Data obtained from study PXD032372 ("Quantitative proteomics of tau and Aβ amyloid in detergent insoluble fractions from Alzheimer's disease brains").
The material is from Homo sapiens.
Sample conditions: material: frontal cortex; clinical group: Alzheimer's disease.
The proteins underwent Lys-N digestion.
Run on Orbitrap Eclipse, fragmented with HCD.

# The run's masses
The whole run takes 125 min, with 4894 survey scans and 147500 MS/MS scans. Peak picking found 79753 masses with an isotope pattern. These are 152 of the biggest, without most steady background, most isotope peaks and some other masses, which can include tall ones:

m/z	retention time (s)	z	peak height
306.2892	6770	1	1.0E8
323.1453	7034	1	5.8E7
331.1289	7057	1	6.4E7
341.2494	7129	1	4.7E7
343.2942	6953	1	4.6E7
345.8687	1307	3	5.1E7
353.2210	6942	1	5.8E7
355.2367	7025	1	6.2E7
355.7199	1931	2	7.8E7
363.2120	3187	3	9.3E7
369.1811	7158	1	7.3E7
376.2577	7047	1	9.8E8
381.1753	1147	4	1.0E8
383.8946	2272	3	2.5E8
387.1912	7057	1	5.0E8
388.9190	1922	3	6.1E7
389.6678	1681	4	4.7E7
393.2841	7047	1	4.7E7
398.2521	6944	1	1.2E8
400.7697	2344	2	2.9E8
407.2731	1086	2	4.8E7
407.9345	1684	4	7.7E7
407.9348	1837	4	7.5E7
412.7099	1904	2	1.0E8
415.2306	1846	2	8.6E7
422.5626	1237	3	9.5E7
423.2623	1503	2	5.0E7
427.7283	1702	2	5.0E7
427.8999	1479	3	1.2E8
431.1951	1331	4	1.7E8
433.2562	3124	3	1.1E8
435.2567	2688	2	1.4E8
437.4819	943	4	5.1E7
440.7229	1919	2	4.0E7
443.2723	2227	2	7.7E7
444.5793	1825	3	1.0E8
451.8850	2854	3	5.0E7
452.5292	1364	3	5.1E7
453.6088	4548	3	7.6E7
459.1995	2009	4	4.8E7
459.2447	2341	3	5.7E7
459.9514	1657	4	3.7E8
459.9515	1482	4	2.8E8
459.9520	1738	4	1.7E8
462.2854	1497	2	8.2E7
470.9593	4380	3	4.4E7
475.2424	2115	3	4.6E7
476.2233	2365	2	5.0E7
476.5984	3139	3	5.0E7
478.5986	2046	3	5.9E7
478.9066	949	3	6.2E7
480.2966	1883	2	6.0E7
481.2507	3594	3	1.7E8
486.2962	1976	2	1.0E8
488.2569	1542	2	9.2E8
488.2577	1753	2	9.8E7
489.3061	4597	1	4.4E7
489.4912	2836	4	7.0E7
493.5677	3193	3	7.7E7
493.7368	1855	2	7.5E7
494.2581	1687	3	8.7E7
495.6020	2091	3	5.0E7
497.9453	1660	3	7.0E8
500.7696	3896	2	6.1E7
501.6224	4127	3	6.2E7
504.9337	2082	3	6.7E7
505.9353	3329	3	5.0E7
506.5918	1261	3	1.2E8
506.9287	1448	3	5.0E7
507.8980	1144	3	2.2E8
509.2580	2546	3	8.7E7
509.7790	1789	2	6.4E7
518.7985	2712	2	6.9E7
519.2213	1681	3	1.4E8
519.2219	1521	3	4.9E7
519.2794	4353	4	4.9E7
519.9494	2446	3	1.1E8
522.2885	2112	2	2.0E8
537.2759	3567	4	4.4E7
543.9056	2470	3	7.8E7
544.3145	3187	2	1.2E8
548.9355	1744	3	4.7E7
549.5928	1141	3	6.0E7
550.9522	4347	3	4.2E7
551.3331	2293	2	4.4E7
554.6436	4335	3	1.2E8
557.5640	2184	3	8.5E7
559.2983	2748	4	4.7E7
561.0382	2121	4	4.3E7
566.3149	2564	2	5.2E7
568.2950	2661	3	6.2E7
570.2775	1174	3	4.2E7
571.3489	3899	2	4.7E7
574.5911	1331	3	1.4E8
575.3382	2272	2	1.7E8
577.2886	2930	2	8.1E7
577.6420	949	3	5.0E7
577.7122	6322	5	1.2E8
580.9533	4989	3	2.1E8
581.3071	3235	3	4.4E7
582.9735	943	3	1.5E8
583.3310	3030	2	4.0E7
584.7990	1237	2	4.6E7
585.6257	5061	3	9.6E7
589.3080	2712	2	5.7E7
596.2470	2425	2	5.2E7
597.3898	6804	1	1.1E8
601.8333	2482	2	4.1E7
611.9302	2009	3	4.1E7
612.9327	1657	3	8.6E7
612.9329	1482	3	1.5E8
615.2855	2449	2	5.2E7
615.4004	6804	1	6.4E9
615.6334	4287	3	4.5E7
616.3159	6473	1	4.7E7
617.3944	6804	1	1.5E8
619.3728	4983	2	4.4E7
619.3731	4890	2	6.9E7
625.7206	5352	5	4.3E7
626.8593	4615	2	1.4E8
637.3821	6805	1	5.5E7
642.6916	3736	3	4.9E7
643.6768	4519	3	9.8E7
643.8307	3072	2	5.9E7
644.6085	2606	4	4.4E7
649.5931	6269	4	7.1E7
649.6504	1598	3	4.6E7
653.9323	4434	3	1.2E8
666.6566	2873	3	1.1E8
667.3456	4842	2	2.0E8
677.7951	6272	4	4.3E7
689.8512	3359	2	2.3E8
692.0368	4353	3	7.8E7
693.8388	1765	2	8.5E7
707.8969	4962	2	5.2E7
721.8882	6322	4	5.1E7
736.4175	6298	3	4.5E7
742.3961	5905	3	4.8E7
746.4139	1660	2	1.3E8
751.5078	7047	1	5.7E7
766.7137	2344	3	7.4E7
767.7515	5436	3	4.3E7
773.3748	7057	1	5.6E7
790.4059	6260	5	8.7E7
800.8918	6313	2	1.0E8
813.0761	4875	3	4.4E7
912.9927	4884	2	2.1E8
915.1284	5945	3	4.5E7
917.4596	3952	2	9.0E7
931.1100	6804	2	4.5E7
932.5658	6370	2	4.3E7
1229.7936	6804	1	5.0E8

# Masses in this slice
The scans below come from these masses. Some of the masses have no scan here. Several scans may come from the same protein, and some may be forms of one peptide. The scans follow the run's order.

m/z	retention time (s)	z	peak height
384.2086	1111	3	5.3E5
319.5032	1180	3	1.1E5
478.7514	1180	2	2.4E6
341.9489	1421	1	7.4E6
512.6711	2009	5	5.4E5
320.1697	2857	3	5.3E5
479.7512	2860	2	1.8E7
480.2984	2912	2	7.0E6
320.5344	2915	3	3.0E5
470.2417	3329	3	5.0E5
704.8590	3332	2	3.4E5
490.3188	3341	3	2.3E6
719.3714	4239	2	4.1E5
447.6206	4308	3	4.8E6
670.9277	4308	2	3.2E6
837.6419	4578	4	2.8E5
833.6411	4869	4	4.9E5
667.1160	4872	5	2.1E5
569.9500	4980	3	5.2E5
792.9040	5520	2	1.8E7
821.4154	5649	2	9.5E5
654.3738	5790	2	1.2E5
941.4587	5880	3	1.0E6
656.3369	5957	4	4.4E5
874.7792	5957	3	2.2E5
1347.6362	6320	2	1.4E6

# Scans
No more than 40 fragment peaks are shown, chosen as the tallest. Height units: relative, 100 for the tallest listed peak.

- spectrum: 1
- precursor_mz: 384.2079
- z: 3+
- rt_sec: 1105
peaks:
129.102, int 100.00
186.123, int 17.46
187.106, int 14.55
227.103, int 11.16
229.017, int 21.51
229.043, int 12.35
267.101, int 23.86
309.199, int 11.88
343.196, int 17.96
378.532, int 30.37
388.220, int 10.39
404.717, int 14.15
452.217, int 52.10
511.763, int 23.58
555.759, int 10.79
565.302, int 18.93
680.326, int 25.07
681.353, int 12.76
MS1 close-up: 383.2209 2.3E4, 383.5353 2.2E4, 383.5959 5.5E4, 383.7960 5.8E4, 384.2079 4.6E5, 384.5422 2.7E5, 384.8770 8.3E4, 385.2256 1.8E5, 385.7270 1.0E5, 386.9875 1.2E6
ID: KDVKDLGKTM[Oxidation]
Confidence: 0.99
Lower-ranked matches: n/a
Source protein: Synaptotagmin-1 (SYT1, P21579)
Labelled peaks: internal GK = 186.123; b2-NH3 = 227.103; y2 = 267.101; b3 = 343.196; precursor-NH3+++ = 378.532; y4-CH4SO = 388.220; y7++ = 404.717; y4 = 452.217; y9++ = 511.763; y5 = 565.302; y6 = 680.326

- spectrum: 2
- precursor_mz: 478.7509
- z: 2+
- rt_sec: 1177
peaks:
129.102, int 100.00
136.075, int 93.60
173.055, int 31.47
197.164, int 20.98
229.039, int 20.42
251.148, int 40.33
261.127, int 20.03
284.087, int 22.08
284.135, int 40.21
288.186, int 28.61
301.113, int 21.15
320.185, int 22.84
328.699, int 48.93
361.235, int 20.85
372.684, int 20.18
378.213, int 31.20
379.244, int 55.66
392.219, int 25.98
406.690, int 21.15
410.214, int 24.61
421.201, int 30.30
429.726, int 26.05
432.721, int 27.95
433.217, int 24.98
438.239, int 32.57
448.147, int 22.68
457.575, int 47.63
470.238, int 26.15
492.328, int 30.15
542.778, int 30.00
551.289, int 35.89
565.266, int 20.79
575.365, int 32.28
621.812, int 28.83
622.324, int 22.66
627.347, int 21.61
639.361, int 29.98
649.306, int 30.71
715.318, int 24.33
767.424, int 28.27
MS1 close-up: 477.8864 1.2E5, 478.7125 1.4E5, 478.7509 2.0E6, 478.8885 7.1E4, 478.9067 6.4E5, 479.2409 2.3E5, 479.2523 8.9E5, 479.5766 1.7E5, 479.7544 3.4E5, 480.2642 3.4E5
ID: KIHLM[Oxidation]QNG
Confidence: 0.99
Lower-ranked matches: n/a
Source protein: Synaptotagmin-1 (SYT1, P21579) (or a close relative)
Labelled peaks: y2-NH3 = 173.055; y3-NH3 = 301.113; b5++ = 320.185; b3-H2O = 361.235; b3 = 379.244; b7-NH3++ = 432.721; y4-NH3 = 448.147; precursor-NH3++ = 470.238; b4 = 492.328; b5-CH4SO = 575.365; b5 = 639.361; y6 = 715.318; b6 = 767.424

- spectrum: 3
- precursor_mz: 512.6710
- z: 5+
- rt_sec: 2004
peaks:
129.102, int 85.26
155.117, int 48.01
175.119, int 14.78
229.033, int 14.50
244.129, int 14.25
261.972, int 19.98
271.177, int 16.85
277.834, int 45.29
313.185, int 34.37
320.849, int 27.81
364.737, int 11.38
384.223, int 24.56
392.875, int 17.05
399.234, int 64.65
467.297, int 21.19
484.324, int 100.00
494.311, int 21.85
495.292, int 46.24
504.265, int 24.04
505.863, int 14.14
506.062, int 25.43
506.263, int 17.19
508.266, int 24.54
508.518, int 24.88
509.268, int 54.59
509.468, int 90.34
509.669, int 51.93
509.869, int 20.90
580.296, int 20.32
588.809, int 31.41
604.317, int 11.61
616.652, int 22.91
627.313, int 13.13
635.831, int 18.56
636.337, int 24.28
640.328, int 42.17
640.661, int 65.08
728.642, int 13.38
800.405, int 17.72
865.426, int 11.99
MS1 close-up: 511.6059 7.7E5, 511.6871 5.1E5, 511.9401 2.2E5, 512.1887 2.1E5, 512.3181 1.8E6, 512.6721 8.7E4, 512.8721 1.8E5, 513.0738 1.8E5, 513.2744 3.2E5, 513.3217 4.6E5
ID: KNEREREIQSITDESRGSIRR
Confidence: 0.90
Lower-ranked matches: n/a
Source protein: Solute carrier family 12 member 5 (SLC12A5, Q9H2X9)
Labelled peaks: y1 = 175.119; y7+++ = 277.834; y8+++ = 320.849; y10+++ = 392.875; internal REI = 399.234; precursor-NH3^5 = 509.268; precursor-NH3^5 iso1 = 509.468; precursor-NH3^5 iso2 = 509.669; precursor-NH3^5 iso3 = 509.869; y10-NH3++ = 580.296; y10++ = 588.809; b10-NH3++ = 627.313; b10++ = 635.831; y11-H2O++ = 636.337; b13++ = 800.405

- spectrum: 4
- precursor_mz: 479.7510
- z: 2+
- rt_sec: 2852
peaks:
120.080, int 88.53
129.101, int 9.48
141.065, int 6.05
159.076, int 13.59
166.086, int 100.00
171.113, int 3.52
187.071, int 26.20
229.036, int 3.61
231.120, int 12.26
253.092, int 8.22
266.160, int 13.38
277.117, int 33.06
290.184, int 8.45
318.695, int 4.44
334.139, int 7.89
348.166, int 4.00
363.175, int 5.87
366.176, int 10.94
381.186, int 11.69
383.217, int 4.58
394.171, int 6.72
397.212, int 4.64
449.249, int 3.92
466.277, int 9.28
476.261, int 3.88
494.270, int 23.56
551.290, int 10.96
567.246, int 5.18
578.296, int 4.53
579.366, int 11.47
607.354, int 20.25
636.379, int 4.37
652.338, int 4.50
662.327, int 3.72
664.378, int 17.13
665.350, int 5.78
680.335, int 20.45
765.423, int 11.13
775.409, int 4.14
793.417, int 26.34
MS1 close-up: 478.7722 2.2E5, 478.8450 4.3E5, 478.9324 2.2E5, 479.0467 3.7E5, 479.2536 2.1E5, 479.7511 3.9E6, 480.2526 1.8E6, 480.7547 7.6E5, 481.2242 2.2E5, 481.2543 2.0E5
ID: KHDIIGEF
Confidence: 0.99
Lower-ranked matches: n/a
Source protein: Synaptotagmin-1 (SYT1, P21579)
Labelled peaks: F immonium = 120.080; internal GE-CO = 159.076; y1 = 166.086; internal IG = 171.113; internal GE = 187.071; internal HD = 253.092; b2 = 266.160; y2-H2O = 277.117; y3-H2O = 334.139; b3-H2O = 363.175; internal HDI = 366.176; b3 = 381.186; b7++ = 397.212; a4 = 466.277; b4-H2O = 476.261; b4 = 494.270; b5 = 607.354; a6 = 636.379; b6 = 664.378; a7 = 765.423; b7-H2O = 775.409; b7 = 793.417

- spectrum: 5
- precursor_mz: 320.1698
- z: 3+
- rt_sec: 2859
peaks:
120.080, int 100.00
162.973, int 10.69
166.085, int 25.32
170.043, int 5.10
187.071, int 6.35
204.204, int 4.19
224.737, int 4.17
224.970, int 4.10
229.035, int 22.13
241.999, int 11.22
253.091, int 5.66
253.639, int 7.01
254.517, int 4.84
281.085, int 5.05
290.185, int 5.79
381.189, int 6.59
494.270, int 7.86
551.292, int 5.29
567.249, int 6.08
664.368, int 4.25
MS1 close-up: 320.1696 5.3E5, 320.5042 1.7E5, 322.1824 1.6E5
The same neutral mass as scan 4, in a different charge state and at about the same time. Shared peaks include that scan's b3, b4, b6 and y1.
ID: KHDIIGEF
Confidence: 0.98
Lower-ranked matches: n/a
Source protein: Synaptotagmin-1 (SYT1, P21579)
Labelled peaks: F immonium = 120.080; y1 = 166.085; internal GE = 187.071; internal HD = 253.091; b3 = 381.189; b4 = 494.270; b6 = 664.368

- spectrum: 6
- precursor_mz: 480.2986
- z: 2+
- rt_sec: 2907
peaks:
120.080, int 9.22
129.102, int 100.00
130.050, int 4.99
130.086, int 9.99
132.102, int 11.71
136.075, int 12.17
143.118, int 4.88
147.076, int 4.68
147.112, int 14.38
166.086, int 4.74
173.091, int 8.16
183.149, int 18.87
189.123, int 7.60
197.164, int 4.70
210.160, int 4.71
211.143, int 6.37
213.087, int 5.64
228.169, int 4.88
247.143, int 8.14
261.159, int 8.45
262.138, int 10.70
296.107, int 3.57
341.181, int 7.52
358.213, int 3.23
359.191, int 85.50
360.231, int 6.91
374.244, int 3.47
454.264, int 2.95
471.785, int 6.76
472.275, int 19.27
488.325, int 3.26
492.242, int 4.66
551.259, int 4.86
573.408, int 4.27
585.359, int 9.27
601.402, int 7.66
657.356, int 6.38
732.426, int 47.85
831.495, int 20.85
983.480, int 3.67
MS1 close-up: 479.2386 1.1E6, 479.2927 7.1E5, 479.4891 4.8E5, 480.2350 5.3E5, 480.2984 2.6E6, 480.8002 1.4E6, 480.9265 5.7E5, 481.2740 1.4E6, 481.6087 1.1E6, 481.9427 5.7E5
ID: KVFLLPDK
Confidence: 0.99
Lower-ranked matches: n/a
Source protein: Synaptotagmin-1 (SYT1, P21579) (or a close relative)
Labelled peaks: F immonium = 120.080; y1-H2O = 129.102; y1-NH3 = 130.086; y1 = 147.112; b2-H2O = 210.160; b2-NH3 = 211.143; internal PD = 213.087; b2 = 228.169; internal VF = 247.143; internal FL = 261.159; y2 = 262.138; y3-H2O = 341.181; b3-NH3 = 358.213; y3 = 359.191; internal FLL = 374.244; y4-H2O = 454.264; precursor-NH3++ = 471.785; y4 = 472.275; b4 = 488.325; a5 = 573.408; y5 = 585.359; b5 = 601.402; y6 = 732.426; y7 = 831.495

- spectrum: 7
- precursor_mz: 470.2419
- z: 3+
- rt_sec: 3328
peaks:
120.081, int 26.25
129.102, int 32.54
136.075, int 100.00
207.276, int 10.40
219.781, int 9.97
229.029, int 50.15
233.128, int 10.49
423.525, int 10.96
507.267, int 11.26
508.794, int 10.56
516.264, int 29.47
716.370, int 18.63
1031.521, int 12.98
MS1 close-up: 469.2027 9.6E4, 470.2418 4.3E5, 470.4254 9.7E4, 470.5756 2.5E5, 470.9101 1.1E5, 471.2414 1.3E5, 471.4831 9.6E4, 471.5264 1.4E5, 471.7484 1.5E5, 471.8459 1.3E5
ID: KKMDVGGLSDPYV
Confidence: 0.90
Lower-ranked matches: n/a
Source protein: Synaptotagmin-1 (SYT1, P21579) (or a close relative)
Labelled peaks: b2++ = 129.102; Y immonium = 136.075; b10-H2O++ = 507.267; b10++ = 516.264; b7 = 716.370; b10 = 1031.521

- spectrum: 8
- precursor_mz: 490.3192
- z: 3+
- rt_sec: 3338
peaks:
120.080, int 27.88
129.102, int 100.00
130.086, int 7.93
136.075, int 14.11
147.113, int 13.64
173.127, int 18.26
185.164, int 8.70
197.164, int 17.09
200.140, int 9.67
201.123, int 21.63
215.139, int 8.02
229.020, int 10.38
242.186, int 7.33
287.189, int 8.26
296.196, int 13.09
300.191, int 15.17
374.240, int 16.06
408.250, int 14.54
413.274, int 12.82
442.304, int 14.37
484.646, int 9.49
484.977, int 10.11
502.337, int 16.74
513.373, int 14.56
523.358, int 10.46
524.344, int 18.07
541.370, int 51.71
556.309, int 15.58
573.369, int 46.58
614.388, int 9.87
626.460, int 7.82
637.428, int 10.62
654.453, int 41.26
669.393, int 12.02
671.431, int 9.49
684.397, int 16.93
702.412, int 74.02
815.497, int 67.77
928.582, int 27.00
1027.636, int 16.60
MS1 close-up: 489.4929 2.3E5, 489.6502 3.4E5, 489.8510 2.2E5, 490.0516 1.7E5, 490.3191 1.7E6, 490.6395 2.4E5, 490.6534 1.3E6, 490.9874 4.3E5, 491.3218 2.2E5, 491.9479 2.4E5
ID: KLTVVILEAKNLK
Confidence: 0.99
Lower-ranked matches: n/a
Source protein: Synaptotagmin-1 (SYT1, P21579)
Labelled peaks: y1-H2O = 129.102; y1-NH3 = 130.086; y1 = 147.113; internal TV-CO = 173.127; internal AK = 200.140; internal TV = 201.123; internal LT = 215.139; b2 = 242.186; y5++ = 287.189; internal TVV = 300.191; y3 = 374.240; y7++ = 408.250; internal LTVV = 413.274; b4 = 442.304; precursor-NH3+++ = 484.646; precursor-NH3+++ iso1 = 484.977; y4 = 502.337; a5 = 513.373; b5-H2O = 523.358; b5-NH3 = 524.344; b5 = 541.370; y5 = 573.369; y11++ = 614.388; a6 = 626.460; b6-NH3 = 637.428; b6 = 654.453; y6-H2O = 684.397; y6 = 702.412; y7 = 815.497; y8 = 928.582

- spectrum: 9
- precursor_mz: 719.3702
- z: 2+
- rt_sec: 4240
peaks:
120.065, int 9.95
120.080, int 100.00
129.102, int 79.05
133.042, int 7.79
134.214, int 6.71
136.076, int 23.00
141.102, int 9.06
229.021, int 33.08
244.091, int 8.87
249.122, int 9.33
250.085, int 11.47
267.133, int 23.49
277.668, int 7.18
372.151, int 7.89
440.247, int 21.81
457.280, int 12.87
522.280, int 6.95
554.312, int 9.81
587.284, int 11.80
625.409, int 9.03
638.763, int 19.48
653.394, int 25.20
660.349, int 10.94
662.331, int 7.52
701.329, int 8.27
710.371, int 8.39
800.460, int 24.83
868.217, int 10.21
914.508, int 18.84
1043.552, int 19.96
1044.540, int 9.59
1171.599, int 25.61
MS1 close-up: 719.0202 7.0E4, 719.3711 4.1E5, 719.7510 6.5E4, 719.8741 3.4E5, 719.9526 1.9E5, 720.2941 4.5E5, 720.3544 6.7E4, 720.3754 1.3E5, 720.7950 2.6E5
ID: KTLNPVFNEQFT
Confidence: 0.99
Lower-ranked matches: n/a
Source protein: Synaptotagmin-1 (SYT1, P21579)
Labelled peaks: y1 = 120.065; F immonium = 120.080; internal NE = 244.091; y2-H2O = 249.122; y2 = 267.133; internal NEQ = 372.151; b4-NH3 = 440.247; b4 = 457.280; b9++ = 522.280; internal PVFNE = 587.284; b6 = 653.394; precursor-H2O++ = 710.371; b7 = 800.460; b8 = 914.508; b9 = 1043.552; b10 = 1171.599

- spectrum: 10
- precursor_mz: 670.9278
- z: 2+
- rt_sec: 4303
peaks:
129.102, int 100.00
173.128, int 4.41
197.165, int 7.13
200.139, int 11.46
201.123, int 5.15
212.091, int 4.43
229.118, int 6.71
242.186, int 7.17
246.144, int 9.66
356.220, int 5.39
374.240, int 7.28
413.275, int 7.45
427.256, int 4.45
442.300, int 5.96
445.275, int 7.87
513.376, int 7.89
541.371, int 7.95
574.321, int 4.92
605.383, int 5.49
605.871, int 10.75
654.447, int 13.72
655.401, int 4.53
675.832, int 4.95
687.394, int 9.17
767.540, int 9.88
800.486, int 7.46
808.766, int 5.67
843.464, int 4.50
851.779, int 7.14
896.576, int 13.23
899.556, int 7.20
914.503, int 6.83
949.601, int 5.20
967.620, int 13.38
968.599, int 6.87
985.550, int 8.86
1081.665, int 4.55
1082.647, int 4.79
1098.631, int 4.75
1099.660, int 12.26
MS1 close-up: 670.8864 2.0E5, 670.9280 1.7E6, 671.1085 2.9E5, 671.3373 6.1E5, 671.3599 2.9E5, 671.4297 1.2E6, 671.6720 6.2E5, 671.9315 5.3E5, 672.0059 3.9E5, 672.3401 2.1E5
Against scan 8, the neutral mass is about 128.09 Da lighter. The peaks in common include scan 8's b2, b4, b5 and b6. Shifted by that mass: that scan's y3 to 246.144 (y2 here), y4 to 374.240 (y3 here), y5 to 445.275 (y4 here), y6 to 574.321 (y5 here), y7 to 687.394 (y6 here).
ID: KLTVVILEAKNL
Confidence: 0.99
Lower-ranked matches: n/a
Source protein: Synaptotagmin-1 (SYT1, P21579)
Labelled peaks: internal TV-CO = 173.128; internal AK = 200.139; internal TV = 201.123; y2-NH3 = 229.118; b2 = 242.186; y2 = 246.144; internal ILE = 356.220; y3 = 374.240; internal LTVV = 413.275; internal ILEA = 427.256; b4 = 442.300; y4 = 445.275; a5 = 513.376; b5 = 541.371; y5 = 574.321; b11++ = 605.383; b6 = 654.447; y6 = 687.394; b7 = 767.540; y7 = 800.486; b8 = 896.576; y8 = 899.556; b9-H2O = 949.601; b9 = 967.620; y10-H2O = 1081.665; y10-NH3 = 1082.647; y10 = 1099.660

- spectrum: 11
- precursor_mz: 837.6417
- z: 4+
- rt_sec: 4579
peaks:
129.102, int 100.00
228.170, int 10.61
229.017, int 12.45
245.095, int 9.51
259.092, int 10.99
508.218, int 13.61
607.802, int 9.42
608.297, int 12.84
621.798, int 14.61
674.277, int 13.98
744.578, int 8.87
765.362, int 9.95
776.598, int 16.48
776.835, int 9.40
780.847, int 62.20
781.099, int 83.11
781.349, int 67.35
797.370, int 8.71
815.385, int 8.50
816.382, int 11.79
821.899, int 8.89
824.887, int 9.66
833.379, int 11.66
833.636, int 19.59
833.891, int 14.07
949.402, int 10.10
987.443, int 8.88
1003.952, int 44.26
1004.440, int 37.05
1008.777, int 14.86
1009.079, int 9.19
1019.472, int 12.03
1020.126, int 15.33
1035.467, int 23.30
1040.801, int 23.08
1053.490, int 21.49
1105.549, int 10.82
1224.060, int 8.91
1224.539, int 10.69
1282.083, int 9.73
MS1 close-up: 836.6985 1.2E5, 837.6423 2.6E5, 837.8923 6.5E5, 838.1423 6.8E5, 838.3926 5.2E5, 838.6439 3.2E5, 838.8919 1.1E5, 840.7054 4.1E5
ID: KVPM[Oxidation]NTVDFGHVTEEWRDLQSAEKEEQE
Confidence: 0.60
Lower-ranked matches: n/a
Source protein: Synaptotagmin-1 (SYT1, P21579), if the peptide is right
Labelled peaks: b2 = 228.170; y2-NH3 = 259.092; b11++ = 621.798; y26++++ = 780.847; y26++++ iso1 = 781.099; y26++++ iso2 = 781.349; y13-H2O++ = 815.385; y20+++ = 816.382; precursor-NH3++++ = 833.379; precursor-NH3++++ iso1 = 833.636; precursor-NH3++++ iso2 = 833.891; y8 = 949.402; y16++ = 1003.952; y26+++ = 1040.801; y17++ = 1053.490; b10 = 1105.549; y20++ = 1224.060

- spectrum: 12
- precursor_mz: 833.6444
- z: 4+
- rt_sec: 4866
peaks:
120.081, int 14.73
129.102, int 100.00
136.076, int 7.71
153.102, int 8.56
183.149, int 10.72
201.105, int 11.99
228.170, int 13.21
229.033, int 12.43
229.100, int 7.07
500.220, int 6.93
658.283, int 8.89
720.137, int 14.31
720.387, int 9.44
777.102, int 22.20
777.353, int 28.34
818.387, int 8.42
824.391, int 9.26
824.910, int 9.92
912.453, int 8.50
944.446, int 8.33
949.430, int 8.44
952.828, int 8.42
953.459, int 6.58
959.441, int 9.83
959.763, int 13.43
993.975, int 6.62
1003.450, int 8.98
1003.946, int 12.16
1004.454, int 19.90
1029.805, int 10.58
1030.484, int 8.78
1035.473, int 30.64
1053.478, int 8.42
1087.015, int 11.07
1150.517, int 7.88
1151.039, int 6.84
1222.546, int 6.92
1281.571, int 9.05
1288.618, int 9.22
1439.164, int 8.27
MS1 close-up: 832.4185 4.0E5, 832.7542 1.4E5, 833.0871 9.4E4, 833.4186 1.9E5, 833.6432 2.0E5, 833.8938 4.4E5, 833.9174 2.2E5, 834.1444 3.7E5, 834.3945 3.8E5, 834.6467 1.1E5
ID: KVPMNTVDFGHVTEEWRDLQSAEKEEQE
Confidence: 0.90
Lower-ranked matches: n/a
Source protein: Synaptotagmin-1 (SYT1, P21579)
Labelled peaks: F immonium = 120.081; b2 = 228.170; internal PMNTVD = 658.283; y13++ = 824.391; y8 = 949.430; y24+++ = 959.441; y16++ = 1003.946; y16++ iso1 = 1004.454; y26+++ = 1035.473; y17++ = 1053.478; y19++ = 1150.517; y21++ = 1281.571

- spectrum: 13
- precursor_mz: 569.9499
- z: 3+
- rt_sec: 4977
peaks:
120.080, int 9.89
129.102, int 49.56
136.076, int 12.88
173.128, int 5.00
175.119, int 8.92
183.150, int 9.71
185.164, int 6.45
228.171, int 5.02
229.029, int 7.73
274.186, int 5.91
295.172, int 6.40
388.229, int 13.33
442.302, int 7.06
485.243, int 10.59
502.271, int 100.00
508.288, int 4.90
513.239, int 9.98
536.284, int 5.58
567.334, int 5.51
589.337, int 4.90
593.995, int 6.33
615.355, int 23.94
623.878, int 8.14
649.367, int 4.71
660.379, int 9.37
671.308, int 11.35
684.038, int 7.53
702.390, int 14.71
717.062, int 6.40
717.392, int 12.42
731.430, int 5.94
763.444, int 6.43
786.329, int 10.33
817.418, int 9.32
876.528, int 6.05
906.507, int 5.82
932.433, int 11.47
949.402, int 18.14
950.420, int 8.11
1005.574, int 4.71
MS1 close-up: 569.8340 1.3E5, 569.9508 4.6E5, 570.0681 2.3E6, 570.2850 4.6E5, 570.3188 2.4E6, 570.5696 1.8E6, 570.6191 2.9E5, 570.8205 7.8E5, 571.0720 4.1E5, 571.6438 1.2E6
ID: KTLVM[Oxidation]AVYDFDRFS
Confidence: 0.90
Lower-ranked matches: n/a
Source protein: Synaptotagmin-1 (SYT1, P21579)
Labelled peaks: F immonium = 120.080; Y immonium = 136.076; b5++ = 295.172; b4 = 442.302; b5 = 589.337; b6 = 660.379; y5 = 671.308; y7 = 949.402

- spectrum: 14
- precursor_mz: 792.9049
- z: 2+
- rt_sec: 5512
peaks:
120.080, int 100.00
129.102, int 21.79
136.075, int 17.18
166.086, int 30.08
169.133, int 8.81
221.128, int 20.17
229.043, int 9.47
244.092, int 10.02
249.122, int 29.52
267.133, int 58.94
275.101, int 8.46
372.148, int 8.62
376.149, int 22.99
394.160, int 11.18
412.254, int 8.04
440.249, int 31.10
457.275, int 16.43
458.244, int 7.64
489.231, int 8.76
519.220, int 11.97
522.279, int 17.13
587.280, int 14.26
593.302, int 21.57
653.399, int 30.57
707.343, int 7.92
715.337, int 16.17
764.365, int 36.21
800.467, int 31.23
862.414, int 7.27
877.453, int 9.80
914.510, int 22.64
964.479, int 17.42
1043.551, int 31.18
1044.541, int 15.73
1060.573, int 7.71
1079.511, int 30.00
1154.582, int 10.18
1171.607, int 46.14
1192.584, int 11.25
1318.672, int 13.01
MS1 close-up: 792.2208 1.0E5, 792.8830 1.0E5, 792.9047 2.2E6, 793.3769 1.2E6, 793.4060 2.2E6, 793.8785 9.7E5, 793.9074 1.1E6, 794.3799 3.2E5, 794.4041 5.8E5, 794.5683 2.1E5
Against scan 9, the neutral mass is about 147.07 Da heavier. Shared peaks include scan 9's b4, b6, b7, b8, b9, b9++ and b10. Shifted by that mass: scan 9's y1 to 267.133 (y2 here).
ID: KTLNPVFNEQFTF
Confidence: 0.99
Lower-ranked matches: n/a
Source protein: Synaptotagmin-1 (SYT1, P21579)
Labelled peaks: F immonium = 120.080; y1 = 166.086; internal NE = 244.092; y2-H2O = 249.122; y2 = 267.133; internal NEQ = 372.148; b4-NH3 = 440.249; b4 = 457.275; internal FNEQ = 519.220; b9++ = 522.279; internal PVFNE = 587.280; b6 = 653.399; internal PVFNEQ = 715.337; b7 = 800.467; b8 = 914.510; b9 = 1043.551; b10-NH3 = 1154.582; b10 = 1171.607; b11 = 1318.672

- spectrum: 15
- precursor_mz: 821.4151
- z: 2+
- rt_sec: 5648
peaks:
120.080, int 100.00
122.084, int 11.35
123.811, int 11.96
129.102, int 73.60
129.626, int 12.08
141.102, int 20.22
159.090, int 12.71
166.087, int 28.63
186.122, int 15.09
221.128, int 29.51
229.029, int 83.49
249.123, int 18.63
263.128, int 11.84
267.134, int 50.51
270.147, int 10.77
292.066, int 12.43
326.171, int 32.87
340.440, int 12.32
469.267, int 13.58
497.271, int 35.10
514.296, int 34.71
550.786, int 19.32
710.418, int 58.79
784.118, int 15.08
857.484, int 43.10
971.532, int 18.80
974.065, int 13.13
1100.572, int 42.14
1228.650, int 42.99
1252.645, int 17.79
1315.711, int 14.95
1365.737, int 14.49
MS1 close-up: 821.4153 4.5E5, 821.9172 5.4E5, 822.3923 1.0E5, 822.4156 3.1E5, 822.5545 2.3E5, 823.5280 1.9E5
Compared with scan 14, the neutral mass is about 57.02 Da heavier. Recurring here: that scan's y1 and y2. Moved by the same mass: that scan's b4 to 514.296, b6 to 710.418, b7 to 857.484, b8 to 971.532, b9 to 1100.572.
ID: [Carbamidomethyl]-KTLNPVFNEQFTF
Confidence: 0.60
Lower-ranked matches: K[Carbamidomethyl]TLNPVFNEQFTF - 0.20
The site of the modification is ambiguous.
Source protein: Synaptotagmin-1 (SYT1, P21579), if the peptide is right
Labelled peaks, taking the likeliest candidate: F immonium = 120.080; y1 = 166.087; b1 = 186.122; y2-H2O = 249.123; y2 = 267.134; b2-NH3 = 270.147; b4-NH3 = 497.271; b4 = 514.296; b9++ = 550.786; b6 = 710.418; b7 = 857.484; b8 = 971.532; b9 = 1100.572; b10 = 1228.650

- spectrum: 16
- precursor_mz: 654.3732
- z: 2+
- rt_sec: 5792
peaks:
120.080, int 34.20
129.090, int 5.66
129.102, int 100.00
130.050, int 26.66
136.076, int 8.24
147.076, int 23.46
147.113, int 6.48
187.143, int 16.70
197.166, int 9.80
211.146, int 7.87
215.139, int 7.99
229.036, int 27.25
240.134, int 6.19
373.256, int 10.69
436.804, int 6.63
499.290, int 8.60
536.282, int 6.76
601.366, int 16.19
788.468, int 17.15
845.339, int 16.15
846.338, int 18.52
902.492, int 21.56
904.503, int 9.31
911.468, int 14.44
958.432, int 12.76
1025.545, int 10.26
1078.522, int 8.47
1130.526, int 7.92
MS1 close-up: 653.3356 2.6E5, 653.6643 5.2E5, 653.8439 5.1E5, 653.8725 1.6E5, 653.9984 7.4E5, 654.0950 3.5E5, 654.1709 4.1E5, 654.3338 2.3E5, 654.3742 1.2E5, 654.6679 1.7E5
ID: no peptide assigned

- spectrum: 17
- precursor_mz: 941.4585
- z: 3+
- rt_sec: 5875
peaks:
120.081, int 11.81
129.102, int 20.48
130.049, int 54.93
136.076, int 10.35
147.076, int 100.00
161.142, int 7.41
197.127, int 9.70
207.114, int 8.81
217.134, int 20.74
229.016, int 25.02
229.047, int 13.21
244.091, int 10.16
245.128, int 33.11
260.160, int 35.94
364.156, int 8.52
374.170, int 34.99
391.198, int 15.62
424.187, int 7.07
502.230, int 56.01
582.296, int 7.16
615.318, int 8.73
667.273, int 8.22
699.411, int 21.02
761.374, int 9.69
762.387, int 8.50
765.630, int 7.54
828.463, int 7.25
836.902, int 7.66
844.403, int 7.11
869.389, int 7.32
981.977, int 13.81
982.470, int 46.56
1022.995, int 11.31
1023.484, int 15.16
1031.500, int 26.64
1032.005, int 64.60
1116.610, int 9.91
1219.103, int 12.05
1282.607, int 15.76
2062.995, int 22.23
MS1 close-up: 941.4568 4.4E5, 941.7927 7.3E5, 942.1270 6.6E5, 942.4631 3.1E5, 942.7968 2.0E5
ID: KKNTLNPYYNESFSFEVPFEQIQ
Confidence: 0.90
Lower-ranked matches: n/a
Source protein: Synaptotagmin-1 (SYT1, P21579)
Labelled peaks: F immonium = 120.081; b2++ = 129.102; y1-NH3 = 130.049; Y immonium = 136.076; y1 = 147.076; y2 = 260.160; internal PFE = 374.170; internal PYY = 424.187; internal PFEQ = 502.230; internal PYYNE = 667.273; b6 = 699.411; y6 = 761.374; b17-NH3++ = 1022.995; b17++ = 1031.500; b17++ iso1 = 1032.005

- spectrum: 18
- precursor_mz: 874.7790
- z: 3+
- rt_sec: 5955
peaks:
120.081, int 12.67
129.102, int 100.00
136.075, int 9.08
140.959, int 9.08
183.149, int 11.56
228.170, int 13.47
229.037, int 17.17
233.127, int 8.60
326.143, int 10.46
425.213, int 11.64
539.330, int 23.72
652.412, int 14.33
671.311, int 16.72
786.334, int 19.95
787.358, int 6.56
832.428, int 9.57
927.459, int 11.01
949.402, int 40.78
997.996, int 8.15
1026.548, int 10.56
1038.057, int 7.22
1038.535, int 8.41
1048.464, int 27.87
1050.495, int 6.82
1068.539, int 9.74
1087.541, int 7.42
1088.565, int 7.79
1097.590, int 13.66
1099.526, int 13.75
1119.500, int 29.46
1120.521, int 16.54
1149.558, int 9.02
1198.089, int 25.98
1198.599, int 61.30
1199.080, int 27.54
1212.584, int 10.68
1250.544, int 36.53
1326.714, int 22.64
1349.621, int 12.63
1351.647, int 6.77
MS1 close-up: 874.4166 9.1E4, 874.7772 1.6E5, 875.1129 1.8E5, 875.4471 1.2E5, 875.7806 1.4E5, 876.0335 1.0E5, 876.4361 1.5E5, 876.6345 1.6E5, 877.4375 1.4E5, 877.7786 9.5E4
ID: KVPYSELGGKTLVMAVYDFDRFS
Confidence: 0.90
Lower-ranked matches: n/a
Source protein: Synaptotagmin-1 (SYT1, P21579)
Labelled peaks: F immonium = 120.081; Y immonium = 136.075; b2 = 228.170; y5 = 671.311; y6 = 786.334; y7 = 949.402; y8 = 1048.464; y9 = 1119.500; y20++ = 1149.558; y21++ = 1198.089; y21++ iso1 = 1198.599; y10 = 1250.544; y11 = 1349.621

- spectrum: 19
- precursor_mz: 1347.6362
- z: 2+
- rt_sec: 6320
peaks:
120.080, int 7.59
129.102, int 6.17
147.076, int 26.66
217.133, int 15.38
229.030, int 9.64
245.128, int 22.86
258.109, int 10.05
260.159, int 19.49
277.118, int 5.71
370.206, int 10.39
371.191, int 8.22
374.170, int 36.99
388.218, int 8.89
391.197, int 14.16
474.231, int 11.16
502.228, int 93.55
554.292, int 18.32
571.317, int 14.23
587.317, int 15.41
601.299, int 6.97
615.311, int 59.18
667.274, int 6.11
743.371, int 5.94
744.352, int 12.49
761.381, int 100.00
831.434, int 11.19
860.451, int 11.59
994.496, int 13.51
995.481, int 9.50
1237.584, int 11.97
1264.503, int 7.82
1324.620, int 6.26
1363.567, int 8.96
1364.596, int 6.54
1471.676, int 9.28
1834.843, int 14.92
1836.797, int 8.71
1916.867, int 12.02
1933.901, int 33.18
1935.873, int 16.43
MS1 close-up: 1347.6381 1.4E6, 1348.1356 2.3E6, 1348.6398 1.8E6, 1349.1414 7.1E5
Against scan 17, the neutral mass is about 128.10 Da lighter. Shared peaks include that scan's y1, y2 and y6. Shifted by that mass: scan 17's b6 to 571.317 (b5 here).
ID: KNTLNPYYNESFSFEVPFEQIQ
Confidence: 0.99
Lower-ranked matches: n/a
Source protein: Synaptotagmin-1 (SYT1, P21579)
Labelled peaks: F immonium = 120.080; y1 = 147.076; internal PF-CO = 217.133; internal PF = 245.128; internal EQ = 258.109; y2 = 260.159; internal FE = 277.118; y3-H2O = 370.206; y3-NH3 = 371.191; internal PFE = 374.170; y3 = 388.218; internal PFEQ = 502.228; b5-NH3 = 554.292; b5 = 571.317; internal PFEQI = 615.311; internal PYYNE = 667.274; y6-H2O = 743.371; y6-NH3 = 744.352; y6 = 761.381; b7 = 831.434; y7 = 860.451; b8 = 994.496; b10 = 1237.584; b11 = 1324.620; b12 = 1471.676; b15 = 1834.843; b16-NH3 = 1916.867; b16 = 1933.901

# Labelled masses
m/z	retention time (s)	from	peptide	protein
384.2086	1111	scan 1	KDVKDLGKTM[Oxidation]	SYT1
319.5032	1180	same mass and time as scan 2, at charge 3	KIHLM[Oxidation]QNG	SYT1 (or a close relative)
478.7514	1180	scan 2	KIHLM[Oxidation]QNG	SYT1 (or a close relative)
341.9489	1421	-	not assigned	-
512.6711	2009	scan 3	KNEREREIQSITDESRGSIRR	SLC12A5
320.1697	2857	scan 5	KHDIIGEF	SYT1
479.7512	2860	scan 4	KHDIIGEF	SYT1
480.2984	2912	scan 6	KVFLLPDK	SYT1 (or a close relative)
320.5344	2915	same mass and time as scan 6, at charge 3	KVFLLPDK	SYT1 (or a close relative)
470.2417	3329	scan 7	KKMDVGGLSDPYV	SYT1 (or a close relative)
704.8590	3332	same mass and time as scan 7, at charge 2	KKMDVGGLSDPYV	SYT1 (or a close relative)
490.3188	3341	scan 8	KLTVVILEAKNLK	SYT1
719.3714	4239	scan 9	KTLNPVFNEQFT	SYT1
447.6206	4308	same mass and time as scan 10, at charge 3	KLTVVILEAKNL	SYT1
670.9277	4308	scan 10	KLTVVILEAKNL	SYT1
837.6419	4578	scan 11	KVPM[Oxidation]NTVDFGHVTEEWRDLQSAEKEEQE (uncertain)	SYT1, if the peptide is right
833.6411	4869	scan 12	KVPMNTVDFGHVTEEWRDLQSAEKEEQE	SYT1
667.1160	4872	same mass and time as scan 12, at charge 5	KVPMNTVDFGHVTEEWRDLQSAEKEEQE	SYT1
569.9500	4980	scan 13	KTLVM[Oxidation]AVYDFDRFS	SYT1
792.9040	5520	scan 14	KTLNPVFNEQFTF	SYT1
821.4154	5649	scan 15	[Carbamidomethyl]-KTLNPVFNEQFTF (uncertain)	SYT1, if the peptide is right
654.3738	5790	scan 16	not assigned	-
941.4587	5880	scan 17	KKNTLNPYYNESFSFEVPFEQIQ	SYT1
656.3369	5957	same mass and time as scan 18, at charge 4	KVPYSELGGKTLVMAVYDFDRFS	SYT1
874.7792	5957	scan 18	KVPYSELGGKTLVMAVYDFDRFS	SYT1
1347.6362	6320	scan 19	KNTLNPYYNESFSFEVPFEQIQ	SYT1

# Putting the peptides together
- Scans 1, 2, 4, 5, 6, 7, 8, 9, 10, 12, 13, 14, 17, 18 and 19: 14 peptides of Synaptotagmin-1 (SYT1, P21579). These scans cover residues 105-114, 183-190, 201-272, 289-321 and 332-354 of its 422 residues. 3 of the peptides could also come from a close relative. Scans 11 and 15 may belong here too.